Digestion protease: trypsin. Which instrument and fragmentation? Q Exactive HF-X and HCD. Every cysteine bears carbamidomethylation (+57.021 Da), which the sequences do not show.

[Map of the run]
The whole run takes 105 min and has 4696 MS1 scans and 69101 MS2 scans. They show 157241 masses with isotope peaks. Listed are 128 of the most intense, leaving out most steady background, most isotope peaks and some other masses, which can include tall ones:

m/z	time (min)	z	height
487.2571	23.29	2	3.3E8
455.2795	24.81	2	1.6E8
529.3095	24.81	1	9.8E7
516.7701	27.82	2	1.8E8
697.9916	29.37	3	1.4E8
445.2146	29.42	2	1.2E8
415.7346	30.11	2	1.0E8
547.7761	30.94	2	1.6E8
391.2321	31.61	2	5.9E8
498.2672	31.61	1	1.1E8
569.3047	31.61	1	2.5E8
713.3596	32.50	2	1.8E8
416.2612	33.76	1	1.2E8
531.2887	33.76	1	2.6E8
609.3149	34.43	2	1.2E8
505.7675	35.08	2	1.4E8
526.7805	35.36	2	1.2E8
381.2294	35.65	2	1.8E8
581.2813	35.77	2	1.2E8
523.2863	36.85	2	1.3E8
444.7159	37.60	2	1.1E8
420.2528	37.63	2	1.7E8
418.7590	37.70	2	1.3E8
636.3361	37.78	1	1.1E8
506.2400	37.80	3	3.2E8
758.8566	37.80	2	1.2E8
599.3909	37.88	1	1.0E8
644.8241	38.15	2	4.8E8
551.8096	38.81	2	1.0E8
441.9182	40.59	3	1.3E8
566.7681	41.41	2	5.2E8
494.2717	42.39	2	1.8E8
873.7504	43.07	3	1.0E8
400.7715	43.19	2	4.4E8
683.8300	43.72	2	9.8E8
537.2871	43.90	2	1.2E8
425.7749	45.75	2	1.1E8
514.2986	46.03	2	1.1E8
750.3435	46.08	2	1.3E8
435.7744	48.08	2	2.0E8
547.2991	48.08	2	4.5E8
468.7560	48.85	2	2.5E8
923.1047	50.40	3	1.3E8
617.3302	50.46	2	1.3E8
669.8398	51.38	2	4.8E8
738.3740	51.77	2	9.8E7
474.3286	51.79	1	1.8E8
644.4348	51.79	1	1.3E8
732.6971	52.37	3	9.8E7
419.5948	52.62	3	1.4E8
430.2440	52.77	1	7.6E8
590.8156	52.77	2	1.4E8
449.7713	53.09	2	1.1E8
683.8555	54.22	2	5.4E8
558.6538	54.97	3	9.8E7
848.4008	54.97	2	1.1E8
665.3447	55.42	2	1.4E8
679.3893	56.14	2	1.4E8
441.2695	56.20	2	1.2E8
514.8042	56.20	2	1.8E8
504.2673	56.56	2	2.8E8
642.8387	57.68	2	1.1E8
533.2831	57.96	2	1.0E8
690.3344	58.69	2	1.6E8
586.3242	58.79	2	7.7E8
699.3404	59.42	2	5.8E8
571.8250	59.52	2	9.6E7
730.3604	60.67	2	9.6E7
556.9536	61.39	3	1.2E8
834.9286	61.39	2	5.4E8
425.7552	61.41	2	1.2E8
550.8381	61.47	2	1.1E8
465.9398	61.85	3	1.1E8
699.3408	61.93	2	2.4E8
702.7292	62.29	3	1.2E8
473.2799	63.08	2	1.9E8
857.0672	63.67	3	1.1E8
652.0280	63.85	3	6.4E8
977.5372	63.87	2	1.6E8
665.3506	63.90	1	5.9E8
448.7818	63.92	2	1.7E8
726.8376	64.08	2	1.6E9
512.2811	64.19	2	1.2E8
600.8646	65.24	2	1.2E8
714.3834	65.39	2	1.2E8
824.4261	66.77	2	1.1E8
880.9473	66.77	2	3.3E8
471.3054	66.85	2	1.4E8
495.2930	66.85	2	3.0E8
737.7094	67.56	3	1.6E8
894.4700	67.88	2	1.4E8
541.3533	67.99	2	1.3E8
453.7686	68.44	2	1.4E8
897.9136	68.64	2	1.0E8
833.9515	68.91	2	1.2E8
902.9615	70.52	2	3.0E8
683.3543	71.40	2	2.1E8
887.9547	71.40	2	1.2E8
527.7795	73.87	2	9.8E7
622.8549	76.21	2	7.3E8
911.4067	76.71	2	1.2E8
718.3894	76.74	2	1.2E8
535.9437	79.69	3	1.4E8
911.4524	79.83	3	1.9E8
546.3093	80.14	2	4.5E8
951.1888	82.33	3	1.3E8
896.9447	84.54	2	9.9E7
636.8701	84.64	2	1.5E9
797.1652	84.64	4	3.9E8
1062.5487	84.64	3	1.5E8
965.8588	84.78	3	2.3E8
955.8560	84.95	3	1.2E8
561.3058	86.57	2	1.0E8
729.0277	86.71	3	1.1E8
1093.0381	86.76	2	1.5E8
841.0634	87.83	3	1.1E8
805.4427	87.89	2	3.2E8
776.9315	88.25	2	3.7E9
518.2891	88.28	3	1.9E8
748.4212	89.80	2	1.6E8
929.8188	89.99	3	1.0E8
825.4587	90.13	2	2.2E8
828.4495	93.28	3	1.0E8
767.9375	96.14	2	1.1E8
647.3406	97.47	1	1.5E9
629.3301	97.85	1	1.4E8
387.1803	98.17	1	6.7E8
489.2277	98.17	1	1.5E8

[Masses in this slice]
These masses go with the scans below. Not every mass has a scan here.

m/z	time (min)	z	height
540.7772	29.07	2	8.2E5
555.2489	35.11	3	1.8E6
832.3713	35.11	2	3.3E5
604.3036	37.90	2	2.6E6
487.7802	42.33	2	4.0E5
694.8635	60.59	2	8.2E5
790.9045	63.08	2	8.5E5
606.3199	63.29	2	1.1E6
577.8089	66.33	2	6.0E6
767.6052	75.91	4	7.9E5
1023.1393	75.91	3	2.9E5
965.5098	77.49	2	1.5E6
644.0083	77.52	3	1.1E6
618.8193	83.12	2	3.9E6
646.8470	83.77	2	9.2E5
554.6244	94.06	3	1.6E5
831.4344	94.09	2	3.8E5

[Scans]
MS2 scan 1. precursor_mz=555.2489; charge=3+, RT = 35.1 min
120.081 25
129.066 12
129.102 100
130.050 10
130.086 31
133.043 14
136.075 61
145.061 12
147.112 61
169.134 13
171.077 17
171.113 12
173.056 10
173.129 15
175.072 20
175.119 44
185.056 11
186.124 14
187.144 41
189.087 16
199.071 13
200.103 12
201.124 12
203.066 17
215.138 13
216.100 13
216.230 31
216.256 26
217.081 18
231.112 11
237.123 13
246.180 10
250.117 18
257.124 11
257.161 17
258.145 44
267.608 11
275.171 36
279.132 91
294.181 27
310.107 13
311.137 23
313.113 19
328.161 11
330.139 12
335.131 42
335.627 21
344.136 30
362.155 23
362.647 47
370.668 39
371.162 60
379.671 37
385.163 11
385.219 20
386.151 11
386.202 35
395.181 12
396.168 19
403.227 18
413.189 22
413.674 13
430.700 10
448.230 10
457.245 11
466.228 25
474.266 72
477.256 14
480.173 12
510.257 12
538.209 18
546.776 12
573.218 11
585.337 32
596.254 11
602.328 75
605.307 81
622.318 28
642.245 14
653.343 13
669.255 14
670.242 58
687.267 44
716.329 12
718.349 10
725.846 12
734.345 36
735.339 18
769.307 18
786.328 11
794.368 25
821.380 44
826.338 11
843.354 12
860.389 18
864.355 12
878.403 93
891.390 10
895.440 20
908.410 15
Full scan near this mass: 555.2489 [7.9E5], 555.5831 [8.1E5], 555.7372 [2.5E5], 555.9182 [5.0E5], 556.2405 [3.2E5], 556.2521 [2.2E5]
Proposed peptide: QFHCNVGSEMAQQK (0.99)
Identified fragments:
F immonium 120.081
y1-H2O 129.102
y1-NH3 130.086
C(cam) immonium 133.043
y1 147.112
y2-H2O 257.161
y2-NH3 258.145
y2 275.171
AQQ internal 328.161
b5-H2O++ 335.131
b5-NH3++ 335.627
b5++ 344.136
b6-NH3++ 385.163
y3-H2O 385.219
y3-NH3 386.202
b3-H2O 395.181
b3-NH3 396.168
y3 403.227
b3 413.189
b7-NH3++ 413.674
y8-H2O++ 430.700
y4-NH3 457.245
y4 474.266
b4 573.218
y5 605.307
b5-H2O 669.255
b5-NH3 670.242
b5 687.267
y6-H2O 716.329
y6 734.345
b6-NH3 769.307
b6 786.328
y7 821.380
b7-NH3 826.338
b7 843.354
y8-H2O 860.389
y8 878.403

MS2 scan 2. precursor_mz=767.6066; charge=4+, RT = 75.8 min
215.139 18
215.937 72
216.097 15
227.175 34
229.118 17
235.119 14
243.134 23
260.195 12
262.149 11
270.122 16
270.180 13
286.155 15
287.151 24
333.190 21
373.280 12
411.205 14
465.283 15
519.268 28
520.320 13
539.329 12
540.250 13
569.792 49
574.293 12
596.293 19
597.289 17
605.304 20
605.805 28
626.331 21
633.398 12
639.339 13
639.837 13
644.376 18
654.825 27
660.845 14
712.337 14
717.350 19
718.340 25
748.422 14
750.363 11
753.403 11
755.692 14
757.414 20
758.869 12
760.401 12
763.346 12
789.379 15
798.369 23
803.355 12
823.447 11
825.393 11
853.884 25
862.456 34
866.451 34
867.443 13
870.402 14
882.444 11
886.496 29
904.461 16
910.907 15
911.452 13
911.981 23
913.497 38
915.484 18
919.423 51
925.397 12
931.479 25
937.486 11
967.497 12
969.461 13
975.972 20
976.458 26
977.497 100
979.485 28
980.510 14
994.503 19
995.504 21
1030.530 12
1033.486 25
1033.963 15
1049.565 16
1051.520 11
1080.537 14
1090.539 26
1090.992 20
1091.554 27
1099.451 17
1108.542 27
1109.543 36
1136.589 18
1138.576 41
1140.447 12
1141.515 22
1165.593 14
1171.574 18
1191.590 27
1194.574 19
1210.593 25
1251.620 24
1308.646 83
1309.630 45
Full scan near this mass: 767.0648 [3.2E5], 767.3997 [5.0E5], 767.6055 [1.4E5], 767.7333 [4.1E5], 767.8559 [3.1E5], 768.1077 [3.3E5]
Proposed peptide: QWLEETTNDLNQGDDHGFTPLHWASR (0.90)
Identified fragments:
y2 262.149
a2 287.151
y3 333.190
b3-NH3 411.205
y4 519.268
b4-NH3 540.250
y11++ 654.825
y12++ 712.337
parent-NH3++++ 763.346
y14-H2O++ 789.379
y14++ 798.369
y15-NH3++ 853.884
y7 866.451
b7-H2O 870.402
y16-NH3++ 910.907
y16++ 919.423
y8 967.497
y17++ 975.972
y18++ 1033.486
b9-H2O 1099.451
y10 1171.574
y11 1308.646
Likely also present: IITHPNFNGNTLDNDIM[+15.9949]LIK (3+), giving b2 227.175, y2 260.195, y3 373.280, b4 465.283, y5 633.398, y6 748.422, b7 823.447, b8 937.486, y8 977.497, b9 994.503, b10 1108.542

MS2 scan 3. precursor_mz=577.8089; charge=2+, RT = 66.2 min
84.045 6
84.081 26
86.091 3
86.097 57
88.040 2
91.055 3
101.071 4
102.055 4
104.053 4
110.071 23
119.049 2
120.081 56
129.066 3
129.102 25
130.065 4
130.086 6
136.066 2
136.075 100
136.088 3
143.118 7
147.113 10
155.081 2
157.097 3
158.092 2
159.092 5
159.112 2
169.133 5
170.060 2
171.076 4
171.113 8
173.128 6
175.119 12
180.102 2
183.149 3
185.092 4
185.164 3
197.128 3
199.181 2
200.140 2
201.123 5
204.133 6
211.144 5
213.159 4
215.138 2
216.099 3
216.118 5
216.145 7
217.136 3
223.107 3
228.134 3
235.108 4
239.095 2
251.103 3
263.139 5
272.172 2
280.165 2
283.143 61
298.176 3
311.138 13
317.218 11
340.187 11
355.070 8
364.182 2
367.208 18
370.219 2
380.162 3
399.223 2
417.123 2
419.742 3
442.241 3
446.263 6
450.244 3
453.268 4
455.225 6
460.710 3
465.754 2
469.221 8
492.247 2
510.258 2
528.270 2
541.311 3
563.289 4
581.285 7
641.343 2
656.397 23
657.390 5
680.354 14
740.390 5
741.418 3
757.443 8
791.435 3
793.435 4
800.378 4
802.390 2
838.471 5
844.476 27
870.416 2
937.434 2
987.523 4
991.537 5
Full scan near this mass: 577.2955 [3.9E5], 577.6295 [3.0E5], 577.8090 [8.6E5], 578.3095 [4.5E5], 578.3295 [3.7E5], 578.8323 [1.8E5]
Proposed peptide: YFSTPLELGK (0.99)
Identified fragments:
E-H2O immonium 84.045
K-NH3 immonium 84.081
L/I immonium 86.097
E immonium 102.055
F immonium 120.081
y1-H2O 129.102
y1-NH3 130.086
Y immonium 136.075
LG-CO internal 143.118
y1 147.113
LG internal 171.113
PL-CO internal 183.149
y2 204.133
PL internal 211.144
FS internal 235.108
a2 283.143
b2 311.138
y3 317.218
PLE internal 340.187
y7-H2O++ 370.219
b3-H2O 380.162
STPL internal 399.223
y4 446.263
PLEL internal 453.268
y6 656.397
y7 757.443
y8 844.476
y9 991.537

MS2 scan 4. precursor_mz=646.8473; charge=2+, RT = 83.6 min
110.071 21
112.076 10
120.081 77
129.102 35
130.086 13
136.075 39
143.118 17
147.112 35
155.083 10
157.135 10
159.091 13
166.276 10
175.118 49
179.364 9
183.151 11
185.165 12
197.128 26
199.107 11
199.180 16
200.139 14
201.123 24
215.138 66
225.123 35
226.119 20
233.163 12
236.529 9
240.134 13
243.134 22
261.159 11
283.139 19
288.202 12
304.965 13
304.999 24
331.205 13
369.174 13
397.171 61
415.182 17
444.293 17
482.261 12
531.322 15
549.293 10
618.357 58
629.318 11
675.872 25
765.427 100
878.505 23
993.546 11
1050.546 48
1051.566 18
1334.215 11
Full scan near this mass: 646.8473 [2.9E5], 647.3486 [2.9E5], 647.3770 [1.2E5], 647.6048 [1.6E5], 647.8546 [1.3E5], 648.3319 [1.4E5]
Proposed peptide: ELGDIFSSIGVR (0.99)
Identified fragments:
F immonium 120.081
y1 175.118
SI internal 201.123
a2 215.138
b2-H2O 225.123
IF-CO internal 233.163
b2 243.134
IF internal 261.159
y3 331.205
b4-H2O 397.171
b4 415.182
y4 444.293
y5 531.322
y6 618.357
y7 765.427
y8 878.505
y9 993.546
y10 1050.546

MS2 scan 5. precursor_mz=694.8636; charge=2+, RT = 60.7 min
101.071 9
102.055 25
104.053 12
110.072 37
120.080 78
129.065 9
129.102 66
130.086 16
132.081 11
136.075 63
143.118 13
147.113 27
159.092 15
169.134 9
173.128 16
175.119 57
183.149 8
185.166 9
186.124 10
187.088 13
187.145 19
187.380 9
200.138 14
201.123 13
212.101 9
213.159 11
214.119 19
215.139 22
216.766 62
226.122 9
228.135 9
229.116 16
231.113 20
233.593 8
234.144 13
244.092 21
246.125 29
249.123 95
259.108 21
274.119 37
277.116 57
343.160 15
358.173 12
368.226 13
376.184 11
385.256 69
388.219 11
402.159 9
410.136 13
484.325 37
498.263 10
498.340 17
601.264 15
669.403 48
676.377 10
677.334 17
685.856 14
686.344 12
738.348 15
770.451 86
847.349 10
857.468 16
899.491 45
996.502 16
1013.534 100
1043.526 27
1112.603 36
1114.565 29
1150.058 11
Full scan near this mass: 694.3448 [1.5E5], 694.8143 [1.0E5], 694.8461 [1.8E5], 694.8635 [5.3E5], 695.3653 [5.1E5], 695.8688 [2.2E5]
Proposed peptide: EFVNETGNLPLR (0.99)
Identified fragments:
a1 102.055
F immonium 120.080
y1 175.119
VN-CO internal 186.124
NL-CO internal 200.138
VN internal 214.119
NL internal 228.135
NE internal 244.092
a2 249.123
b2-H2O 259.108
b2 277.116
VNE internal 343.160
b3-H2O 358.173
y3-NH3 368.226
b3 376.184
y3 385.256
NETG internal 402.159
y9-H2O++ 498.263
y4 498.340
b5-H2O 601.264
y6 669.403
parent-H2O++ 685.856
parent-NH3++ 686.344
y7 770.451
y8 899.491
y9-NH3 996.502
y9 1013.534
y10 1112.603

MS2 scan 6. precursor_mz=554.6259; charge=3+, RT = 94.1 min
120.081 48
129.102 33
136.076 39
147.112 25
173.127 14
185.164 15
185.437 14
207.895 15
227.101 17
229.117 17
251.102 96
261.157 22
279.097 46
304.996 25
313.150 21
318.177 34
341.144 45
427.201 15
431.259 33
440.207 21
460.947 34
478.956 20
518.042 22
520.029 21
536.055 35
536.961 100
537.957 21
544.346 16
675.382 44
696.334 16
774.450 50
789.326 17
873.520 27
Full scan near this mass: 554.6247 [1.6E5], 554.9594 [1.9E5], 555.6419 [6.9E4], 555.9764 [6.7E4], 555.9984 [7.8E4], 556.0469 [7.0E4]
Proposed peptide: DYAPENVVVMLLGNK (0.99)
Identified fragments:
y1-H2O 129.102
Y immonium 136.076
y1 147.112
PE internal 227.101
a2 251.102
y2 261.157
b2 279.097
y3 318.177
PEN internal 341.144
y4 431.259
y5 544.346
y6 675.382
y7 774.450
b7 789.326
y8 873.520

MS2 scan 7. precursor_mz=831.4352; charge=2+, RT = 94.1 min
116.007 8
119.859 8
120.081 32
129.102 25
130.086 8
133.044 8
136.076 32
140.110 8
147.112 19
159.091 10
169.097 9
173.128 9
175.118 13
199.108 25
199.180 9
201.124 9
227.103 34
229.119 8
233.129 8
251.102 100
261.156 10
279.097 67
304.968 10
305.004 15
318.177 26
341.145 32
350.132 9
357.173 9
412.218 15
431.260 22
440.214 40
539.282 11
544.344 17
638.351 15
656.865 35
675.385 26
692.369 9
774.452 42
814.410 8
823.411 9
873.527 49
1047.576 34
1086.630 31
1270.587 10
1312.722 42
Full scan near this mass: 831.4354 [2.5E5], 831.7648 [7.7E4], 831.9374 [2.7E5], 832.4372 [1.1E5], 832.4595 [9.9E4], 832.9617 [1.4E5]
The same neutral mass as scan 6, at another charge and at about the same time. Shared peaks include that scan's y1, y2, y3, y4, y5, y6, y7 and y8.
Proposed peptide: DYAPENVVVMLLGNK (0.99)
Identified fragments:
y1-H2O 129.102
y1-NH3 130.086
Y immonium 136.076
y1 147.112
AP internal 169.097
PE-CO internal 199.108
PE internal 227.103
a2 251.102
y2 261.156
b2 279.097
y3 318.177
PEN internal 341.145
b3 350.132
y4 431.260
PENV internal 440.214
PENVV internal 539.282
y5 544.344
PENVVV internal 638.351
y12++ 656.865
y6 675.385
y7 774.452
y8 873.527
y10 1086.630
y12 1312.722

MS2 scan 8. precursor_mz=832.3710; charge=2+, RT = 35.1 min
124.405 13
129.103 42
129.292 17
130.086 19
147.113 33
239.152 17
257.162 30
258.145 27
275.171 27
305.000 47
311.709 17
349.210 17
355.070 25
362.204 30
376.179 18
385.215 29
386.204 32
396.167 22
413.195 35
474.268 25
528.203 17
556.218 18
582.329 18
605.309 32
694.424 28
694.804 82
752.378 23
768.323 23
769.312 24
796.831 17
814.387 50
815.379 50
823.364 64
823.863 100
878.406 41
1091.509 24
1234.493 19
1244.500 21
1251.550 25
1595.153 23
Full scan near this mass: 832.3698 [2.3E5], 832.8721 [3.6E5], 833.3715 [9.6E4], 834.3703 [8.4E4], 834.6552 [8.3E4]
Same neutral mass as scan 1, in a different charge state and at about the same time. Recurring here: that scan's b3, y1, y2, y4, y5 and y8.
Proposed peptide: QFHCNVGSEMAQQK (0.99)
Identified fragments:
y1-H2O 129.103
y1-NH3 130.086
y1 147.113
y2-H2O 257.162
y2-NH3 258.145
y2 275.171
y3-NH3 386.204
b3-NH3 396.167
b3 413.195
y4 474.268
y5 605.309
y12++ 694.804
b6-H2O 768.323
b6-NH3 769.312
parent-H2O++ 823.364
parent-NH3++ 823.863
y8 878.406
y10 1091.509
y11 1251.550

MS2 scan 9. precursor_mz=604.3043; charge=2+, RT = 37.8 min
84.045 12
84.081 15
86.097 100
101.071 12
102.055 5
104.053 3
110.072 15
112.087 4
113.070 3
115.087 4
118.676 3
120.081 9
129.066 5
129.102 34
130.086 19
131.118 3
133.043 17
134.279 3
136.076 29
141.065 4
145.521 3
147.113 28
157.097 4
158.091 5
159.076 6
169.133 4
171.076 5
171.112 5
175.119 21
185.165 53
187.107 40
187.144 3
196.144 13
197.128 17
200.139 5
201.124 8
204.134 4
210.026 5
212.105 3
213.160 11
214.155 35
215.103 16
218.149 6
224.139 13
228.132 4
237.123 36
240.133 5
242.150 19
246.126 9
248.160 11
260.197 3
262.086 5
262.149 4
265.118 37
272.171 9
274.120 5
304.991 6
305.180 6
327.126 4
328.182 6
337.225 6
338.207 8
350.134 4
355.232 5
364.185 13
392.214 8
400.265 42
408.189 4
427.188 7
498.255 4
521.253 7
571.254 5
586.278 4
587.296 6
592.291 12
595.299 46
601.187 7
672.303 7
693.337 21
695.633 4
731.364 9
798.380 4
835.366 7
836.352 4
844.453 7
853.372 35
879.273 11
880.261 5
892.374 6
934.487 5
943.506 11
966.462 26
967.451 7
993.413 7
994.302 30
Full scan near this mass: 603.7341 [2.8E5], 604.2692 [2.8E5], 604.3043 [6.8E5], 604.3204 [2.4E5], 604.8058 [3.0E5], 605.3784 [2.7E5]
Proposed peptide: QLLCTAESSAK (0.99)
Identified fragments:
E-H2O immonium 84.045
K-NH3 immonium 84.081
L/I immonium 86.097
a1 101.071
E immonium 102.055
y1-H2O 129.102
y1-NH3 130.086
C(cam) immonium 133.043
y1 147.113
y2-H2O 200.139
y2-NH3 201.124
a2 214.155
y2 218.149
b2-H2O 224.139
b2 242.150
y3 305.180
b3-H2O 337.225
b3-NH3 338.207
b3 355.232
y4 392.214
y8++ 427.188
y5 521.253
y6 592.291
parent-H2O++ 595.299
y7 693.337
b7-H2O 798.380
y8-H2O 835.366
y8-NH3 836.352
y8 853.372
y9 966.462

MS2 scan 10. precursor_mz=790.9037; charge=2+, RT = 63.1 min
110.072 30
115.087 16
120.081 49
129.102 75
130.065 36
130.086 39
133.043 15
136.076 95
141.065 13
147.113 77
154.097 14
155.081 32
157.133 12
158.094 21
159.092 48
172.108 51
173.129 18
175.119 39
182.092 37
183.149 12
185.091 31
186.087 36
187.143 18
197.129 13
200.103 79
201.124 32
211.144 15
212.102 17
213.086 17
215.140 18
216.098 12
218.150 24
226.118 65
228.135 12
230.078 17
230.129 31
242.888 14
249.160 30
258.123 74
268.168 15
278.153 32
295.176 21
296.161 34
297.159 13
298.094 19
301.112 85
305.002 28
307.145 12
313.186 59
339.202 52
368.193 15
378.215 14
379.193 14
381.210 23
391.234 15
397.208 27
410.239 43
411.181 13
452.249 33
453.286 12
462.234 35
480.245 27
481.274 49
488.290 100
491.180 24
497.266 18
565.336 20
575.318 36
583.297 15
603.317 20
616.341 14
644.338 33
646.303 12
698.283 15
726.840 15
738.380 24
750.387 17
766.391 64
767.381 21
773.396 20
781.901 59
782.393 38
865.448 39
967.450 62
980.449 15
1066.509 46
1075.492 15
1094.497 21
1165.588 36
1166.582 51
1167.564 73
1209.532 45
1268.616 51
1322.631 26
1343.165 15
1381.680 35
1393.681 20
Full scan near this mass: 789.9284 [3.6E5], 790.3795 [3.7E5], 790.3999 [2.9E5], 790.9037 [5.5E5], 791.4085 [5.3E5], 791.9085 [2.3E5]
Proposed peptide: QALTTVNDYSPLMK (0.99)
Identified fragments:
y1-H2O 129.102
y1-NH3 130.086
Y immonium 136.076
y1 147.113
a2 172.108
b2-H2O 182.092
b2 200.103
y2 278.153
b3-H2O 295.176
b3-NH3 296.161
b3 313.186
y3 391.234
b4-NH3 397.208
y4 488.290
b5-H2O 497.266
y5 575.318
y6 738.380
parent-H2O++ 781.901
parent-NH3++ 782.393
y8 967.450
y9 1066.509
b10-H2O 1075.492
y10 1167.564
y11 1268.616
y12 1381.680

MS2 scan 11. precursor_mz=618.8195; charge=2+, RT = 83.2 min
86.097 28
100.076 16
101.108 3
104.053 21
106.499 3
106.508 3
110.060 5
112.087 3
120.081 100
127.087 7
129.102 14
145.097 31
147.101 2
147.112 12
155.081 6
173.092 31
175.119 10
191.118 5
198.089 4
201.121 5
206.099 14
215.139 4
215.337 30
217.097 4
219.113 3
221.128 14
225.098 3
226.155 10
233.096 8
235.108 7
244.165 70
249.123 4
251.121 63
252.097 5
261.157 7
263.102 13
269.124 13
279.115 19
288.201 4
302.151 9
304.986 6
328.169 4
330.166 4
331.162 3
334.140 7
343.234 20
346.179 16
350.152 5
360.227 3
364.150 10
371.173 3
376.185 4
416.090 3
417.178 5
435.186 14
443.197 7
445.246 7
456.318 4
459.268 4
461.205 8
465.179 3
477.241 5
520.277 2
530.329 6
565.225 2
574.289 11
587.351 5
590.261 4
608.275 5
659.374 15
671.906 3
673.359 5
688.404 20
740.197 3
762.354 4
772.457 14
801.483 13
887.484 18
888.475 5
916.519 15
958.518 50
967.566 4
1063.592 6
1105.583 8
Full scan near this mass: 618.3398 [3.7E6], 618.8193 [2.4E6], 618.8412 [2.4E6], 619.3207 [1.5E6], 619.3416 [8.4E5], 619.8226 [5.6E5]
Proposed peptide: MFADIEEIIR (0.99)
Identified fragments:
L/I immonium 86.097
M immonium 104.053
R-NH3 immonium 112.087
F immonium 120.081
y1 175.119
a2 251.121
b2 279.115
y2 288.201
FAD internal 334.140
b3 350.152
b4 465.179
y4 530.329
y5 659.374
y6 772.457
y7 887.484
y8 958.518
y9 1105.583

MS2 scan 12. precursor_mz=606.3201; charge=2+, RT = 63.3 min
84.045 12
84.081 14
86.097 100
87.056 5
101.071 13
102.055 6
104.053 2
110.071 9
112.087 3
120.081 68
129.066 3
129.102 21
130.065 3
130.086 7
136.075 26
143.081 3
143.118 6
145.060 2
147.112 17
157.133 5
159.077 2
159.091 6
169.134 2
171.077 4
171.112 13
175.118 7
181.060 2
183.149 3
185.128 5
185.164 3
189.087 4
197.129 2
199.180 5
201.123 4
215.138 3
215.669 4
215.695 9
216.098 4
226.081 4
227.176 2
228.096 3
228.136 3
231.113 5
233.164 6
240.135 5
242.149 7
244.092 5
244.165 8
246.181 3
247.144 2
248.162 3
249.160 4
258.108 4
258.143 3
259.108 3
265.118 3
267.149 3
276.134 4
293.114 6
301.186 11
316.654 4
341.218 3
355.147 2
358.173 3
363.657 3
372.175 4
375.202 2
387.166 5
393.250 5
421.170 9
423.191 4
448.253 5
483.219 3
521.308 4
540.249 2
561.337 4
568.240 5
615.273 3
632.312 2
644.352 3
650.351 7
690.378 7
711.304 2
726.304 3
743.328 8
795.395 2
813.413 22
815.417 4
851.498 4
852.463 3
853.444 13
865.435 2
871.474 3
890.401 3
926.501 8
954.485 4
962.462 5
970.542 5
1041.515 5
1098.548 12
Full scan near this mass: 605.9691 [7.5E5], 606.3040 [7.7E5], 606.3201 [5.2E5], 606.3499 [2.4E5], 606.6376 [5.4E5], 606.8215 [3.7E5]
Proposed peptide: LGSTYE[+14.0157]VFGPK (0.50)
Identified fragments:
K-NH3 immonium 84.081
L/I immonium 86.097
F immonium 120.081
y1-H2O 129.102
y1-NH3 130.086
Y immonium 136.075
a2 143.118
GS internal 145.060
y1 147.112
ST-H2O internal 171.077
b2 171.112
ST internal 189.087
b3-H2O 240.135
y2 244.165
VF internal 247.144
b3 258.143
TY internal 265.118
y3 301.186
y4 448.253
y6 690.378
y7 853.444
y8 954.485
y9 1041.515
y10 1098.548

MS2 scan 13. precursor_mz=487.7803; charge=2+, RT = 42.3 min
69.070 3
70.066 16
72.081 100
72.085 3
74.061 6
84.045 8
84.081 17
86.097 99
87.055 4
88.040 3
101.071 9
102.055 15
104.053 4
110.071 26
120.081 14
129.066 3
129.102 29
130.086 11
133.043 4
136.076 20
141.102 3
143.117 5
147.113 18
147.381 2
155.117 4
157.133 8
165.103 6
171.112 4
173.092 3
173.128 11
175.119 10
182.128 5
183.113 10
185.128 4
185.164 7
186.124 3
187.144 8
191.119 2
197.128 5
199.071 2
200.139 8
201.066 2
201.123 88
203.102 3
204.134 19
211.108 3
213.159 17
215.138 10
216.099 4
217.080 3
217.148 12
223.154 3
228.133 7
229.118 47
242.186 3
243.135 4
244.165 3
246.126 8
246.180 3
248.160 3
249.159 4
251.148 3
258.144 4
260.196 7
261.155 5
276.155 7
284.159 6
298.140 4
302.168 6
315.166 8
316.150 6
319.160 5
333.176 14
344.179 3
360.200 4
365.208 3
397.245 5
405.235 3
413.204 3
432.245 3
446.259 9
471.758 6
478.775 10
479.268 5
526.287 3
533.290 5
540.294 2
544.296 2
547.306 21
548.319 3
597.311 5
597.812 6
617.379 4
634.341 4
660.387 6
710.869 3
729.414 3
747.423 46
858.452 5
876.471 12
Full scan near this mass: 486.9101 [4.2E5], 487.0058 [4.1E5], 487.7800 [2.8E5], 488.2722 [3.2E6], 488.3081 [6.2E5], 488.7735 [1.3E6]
Proposed peptide: no reliable match

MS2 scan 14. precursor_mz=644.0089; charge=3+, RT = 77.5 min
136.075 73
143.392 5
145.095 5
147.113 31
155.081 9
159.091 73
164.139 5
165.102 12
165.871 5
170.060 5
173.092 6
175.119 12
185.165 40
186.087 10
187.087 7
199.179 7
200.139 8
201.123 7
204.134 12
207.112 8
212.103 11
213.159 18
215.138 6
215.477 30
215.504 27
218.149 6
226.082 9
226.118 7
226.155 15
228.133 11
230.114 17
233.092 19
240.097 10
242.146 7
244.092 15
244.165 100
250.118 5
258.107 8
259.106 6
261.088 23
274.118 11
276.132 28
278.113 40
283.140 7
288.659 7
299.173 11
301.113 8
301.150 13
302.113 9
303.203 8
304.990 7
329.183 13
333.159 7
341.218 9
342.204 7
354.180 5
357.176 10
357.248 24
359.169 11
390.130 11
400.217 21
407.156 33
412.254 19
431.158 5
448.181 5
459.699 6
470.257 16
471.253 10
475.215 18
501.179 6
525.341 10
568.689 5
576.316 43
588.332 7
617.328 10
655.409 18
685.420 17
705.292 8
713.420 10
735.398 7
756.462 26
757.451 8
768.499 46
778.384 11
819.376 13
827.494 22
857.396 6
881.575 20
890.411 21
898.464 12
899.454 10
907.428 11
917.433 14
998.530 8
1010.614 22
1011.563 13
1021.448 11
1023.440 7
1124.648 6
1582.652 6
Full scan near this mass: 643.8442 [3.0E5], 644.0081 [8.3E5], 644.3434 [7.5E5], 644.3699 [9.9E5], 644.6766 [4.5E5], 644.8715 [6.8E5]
Proposed peptide: LVEQFGQDWAATQVIPK (0.99)
Identified fragments:
y1 147.113
W immonium 159.091
a2 185.165
b2 213.159
y2-H2O 226.155
y2 244.165
ATQ-H2O internal 283.140
GQD internal 301.113
ATQ internal 301.150
TQV internal 329.183
QVI internal 341.218
b3 342.204
VEQ internal 357.176
y3 357.248
ATQV internal 400.217
FGQD internal 448.181
b4 470.257
b5 617.328
y6 685.420
y7 756.462
y8 827.494
b8 917.433
Likely also present: FQIYFEGVVGK (2+), giving y2 204.134, b2 276.132, y3 303.203, y6 588.332, y7 735.398, y8 898.464

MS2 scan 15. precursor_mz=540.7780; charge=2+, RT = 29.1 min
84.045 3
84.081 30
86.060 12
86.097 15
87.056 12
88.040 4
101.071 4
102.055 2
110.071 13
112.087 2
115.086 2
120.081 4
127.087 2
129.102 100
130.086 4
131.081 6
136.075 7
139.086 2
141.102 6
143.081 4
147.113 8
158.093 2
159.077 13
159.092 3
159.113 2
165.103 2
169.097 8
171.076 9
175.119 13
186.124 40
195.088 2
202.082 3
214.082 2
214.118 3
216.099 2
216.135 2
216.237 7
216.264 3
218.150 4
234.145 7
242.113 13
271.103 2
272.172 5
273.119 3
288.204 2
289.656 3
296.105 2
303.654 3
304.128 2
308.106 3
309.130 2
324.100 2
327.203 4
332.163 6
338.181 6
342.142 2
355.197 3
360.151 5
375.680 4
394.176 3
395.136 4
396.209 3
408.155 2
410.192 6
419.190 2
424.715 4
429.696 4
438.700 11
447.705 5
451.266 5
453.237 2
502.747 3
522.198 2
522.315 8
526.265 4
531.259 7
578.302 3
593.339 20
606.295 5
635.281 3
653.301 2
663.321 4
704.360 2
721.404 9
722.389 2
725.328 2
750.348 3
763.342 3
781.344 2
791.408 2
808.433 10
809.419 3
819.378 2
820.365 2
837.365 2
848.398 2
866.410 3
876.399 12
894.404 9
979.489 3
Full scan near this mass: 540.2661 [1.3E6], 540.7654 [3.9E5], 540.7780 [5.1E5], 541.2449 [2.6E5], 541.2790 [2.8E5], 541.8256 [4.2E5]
Proposed peptide: TGNSQAALYR (0.99)
Identified fragments:
Q-NH3 immonium 84.045
L/I immonium 86.097
N immonium 87.056
Q immonium 101.071
R-NH3 immonium 112.087
a2 131.081
Y immonium 136.075
y1-NH3 158.093
b2 159.077
y1 175.119
b3 273.119
y2 338.181
b4-H2O 342.142
b4 360.151
y7-NH3++ 396.209
y3 451.266
y5 593.339
y6 721.404
y7-NH3 791.408
y7 808.433
y9 979.489

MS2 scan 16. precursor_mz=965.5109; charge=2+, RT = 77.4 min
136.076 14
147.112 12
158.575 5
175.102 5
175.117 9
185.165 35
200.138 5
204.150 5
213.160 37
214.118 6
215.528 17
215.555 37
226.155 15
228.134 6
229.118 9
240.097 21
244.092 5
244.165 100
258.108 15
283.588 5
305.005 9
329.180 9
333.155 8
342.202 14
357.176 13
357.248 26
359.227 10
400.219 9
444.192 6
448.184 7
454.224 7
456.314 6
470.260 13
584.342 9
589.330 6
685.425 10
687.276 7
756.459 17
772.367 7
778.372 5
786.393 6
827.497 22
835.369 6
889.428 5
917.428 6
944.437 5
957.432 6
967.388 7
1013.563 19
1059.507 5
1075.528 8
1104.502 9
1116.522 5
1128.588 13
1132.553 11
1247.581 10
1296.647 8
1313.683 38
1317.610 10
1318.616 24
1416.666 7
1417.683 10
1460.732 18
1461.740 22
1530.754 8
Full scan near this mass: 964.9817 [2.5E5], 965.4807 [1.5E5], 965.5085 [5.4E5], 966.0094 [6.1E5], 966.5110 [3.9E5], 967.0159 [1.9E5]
Same neutral mass as scan 14, at another charge and at about the same time. The peaks in common include that scan's b4, b8, y1, y2, y3, y6, y7 and y8.
Proposed peptide: LVEQFGQDWAATQVIPK (0.99)
Identified fragments:
y1 147.112
a2 185.165
QV-CO internal 200.138
b2 213.160
y2-H2O 226.155
QV internal 228.134
VE internal 229.118
EQ-H2O internal 240.097
QD internal 244.092
y2 244.165
EQ internal 258.108
TQV internal 329.180
QFG internal 333.155
b3 342.202
VEQ internal 357.176
y3 357.248
ATQV internal 400.219
FGQD internal 448.184
y4 456.314
b4 470.260
y6 685.425
y7 756.459
y14-NH3++ 786.393
y8 827.497
b8 917.428
y9 1013.563
y10 1128.588
y12-NH3 1296.647
y12 1313.683
y13 1460.732
y13 13C 1461.740

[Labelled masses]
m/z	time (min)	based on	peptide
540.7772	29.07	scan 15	TGNSQAALYR
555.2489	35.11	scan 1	QFHCNVGSEMAQQK
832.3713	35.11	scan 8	QFHCNVGSEMAQQK
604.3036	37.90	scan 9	QLLCTAESSAK
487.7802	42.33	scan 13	no label
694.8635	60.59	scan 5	EFVNETGNLPLR
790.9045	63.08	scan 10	QALTTVNDYSPLMK
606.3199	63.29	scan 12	LGSTYE[+14.0157]VFGPK (uncertain)
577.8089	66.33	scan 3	YFSTPLELGK
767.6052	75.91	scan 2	QWLEETTNDLNQGDDHGFTPLHWASR
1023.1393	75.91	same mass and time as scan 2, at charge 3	QWLEETTNDLNQGDDHGFTPLHWASR
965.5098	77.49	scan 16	LVEQFGQDWAATQVIPK
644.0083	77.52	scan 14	LVEQFGQDWAATQVIPK
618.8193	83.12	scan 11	MFADIEEIIR
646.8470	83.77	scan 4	ELGDIFSSIGVR
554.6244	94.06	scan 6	DYAPENVVVMLLGNK
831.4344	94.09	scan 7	DYAPENVVVMLLGNK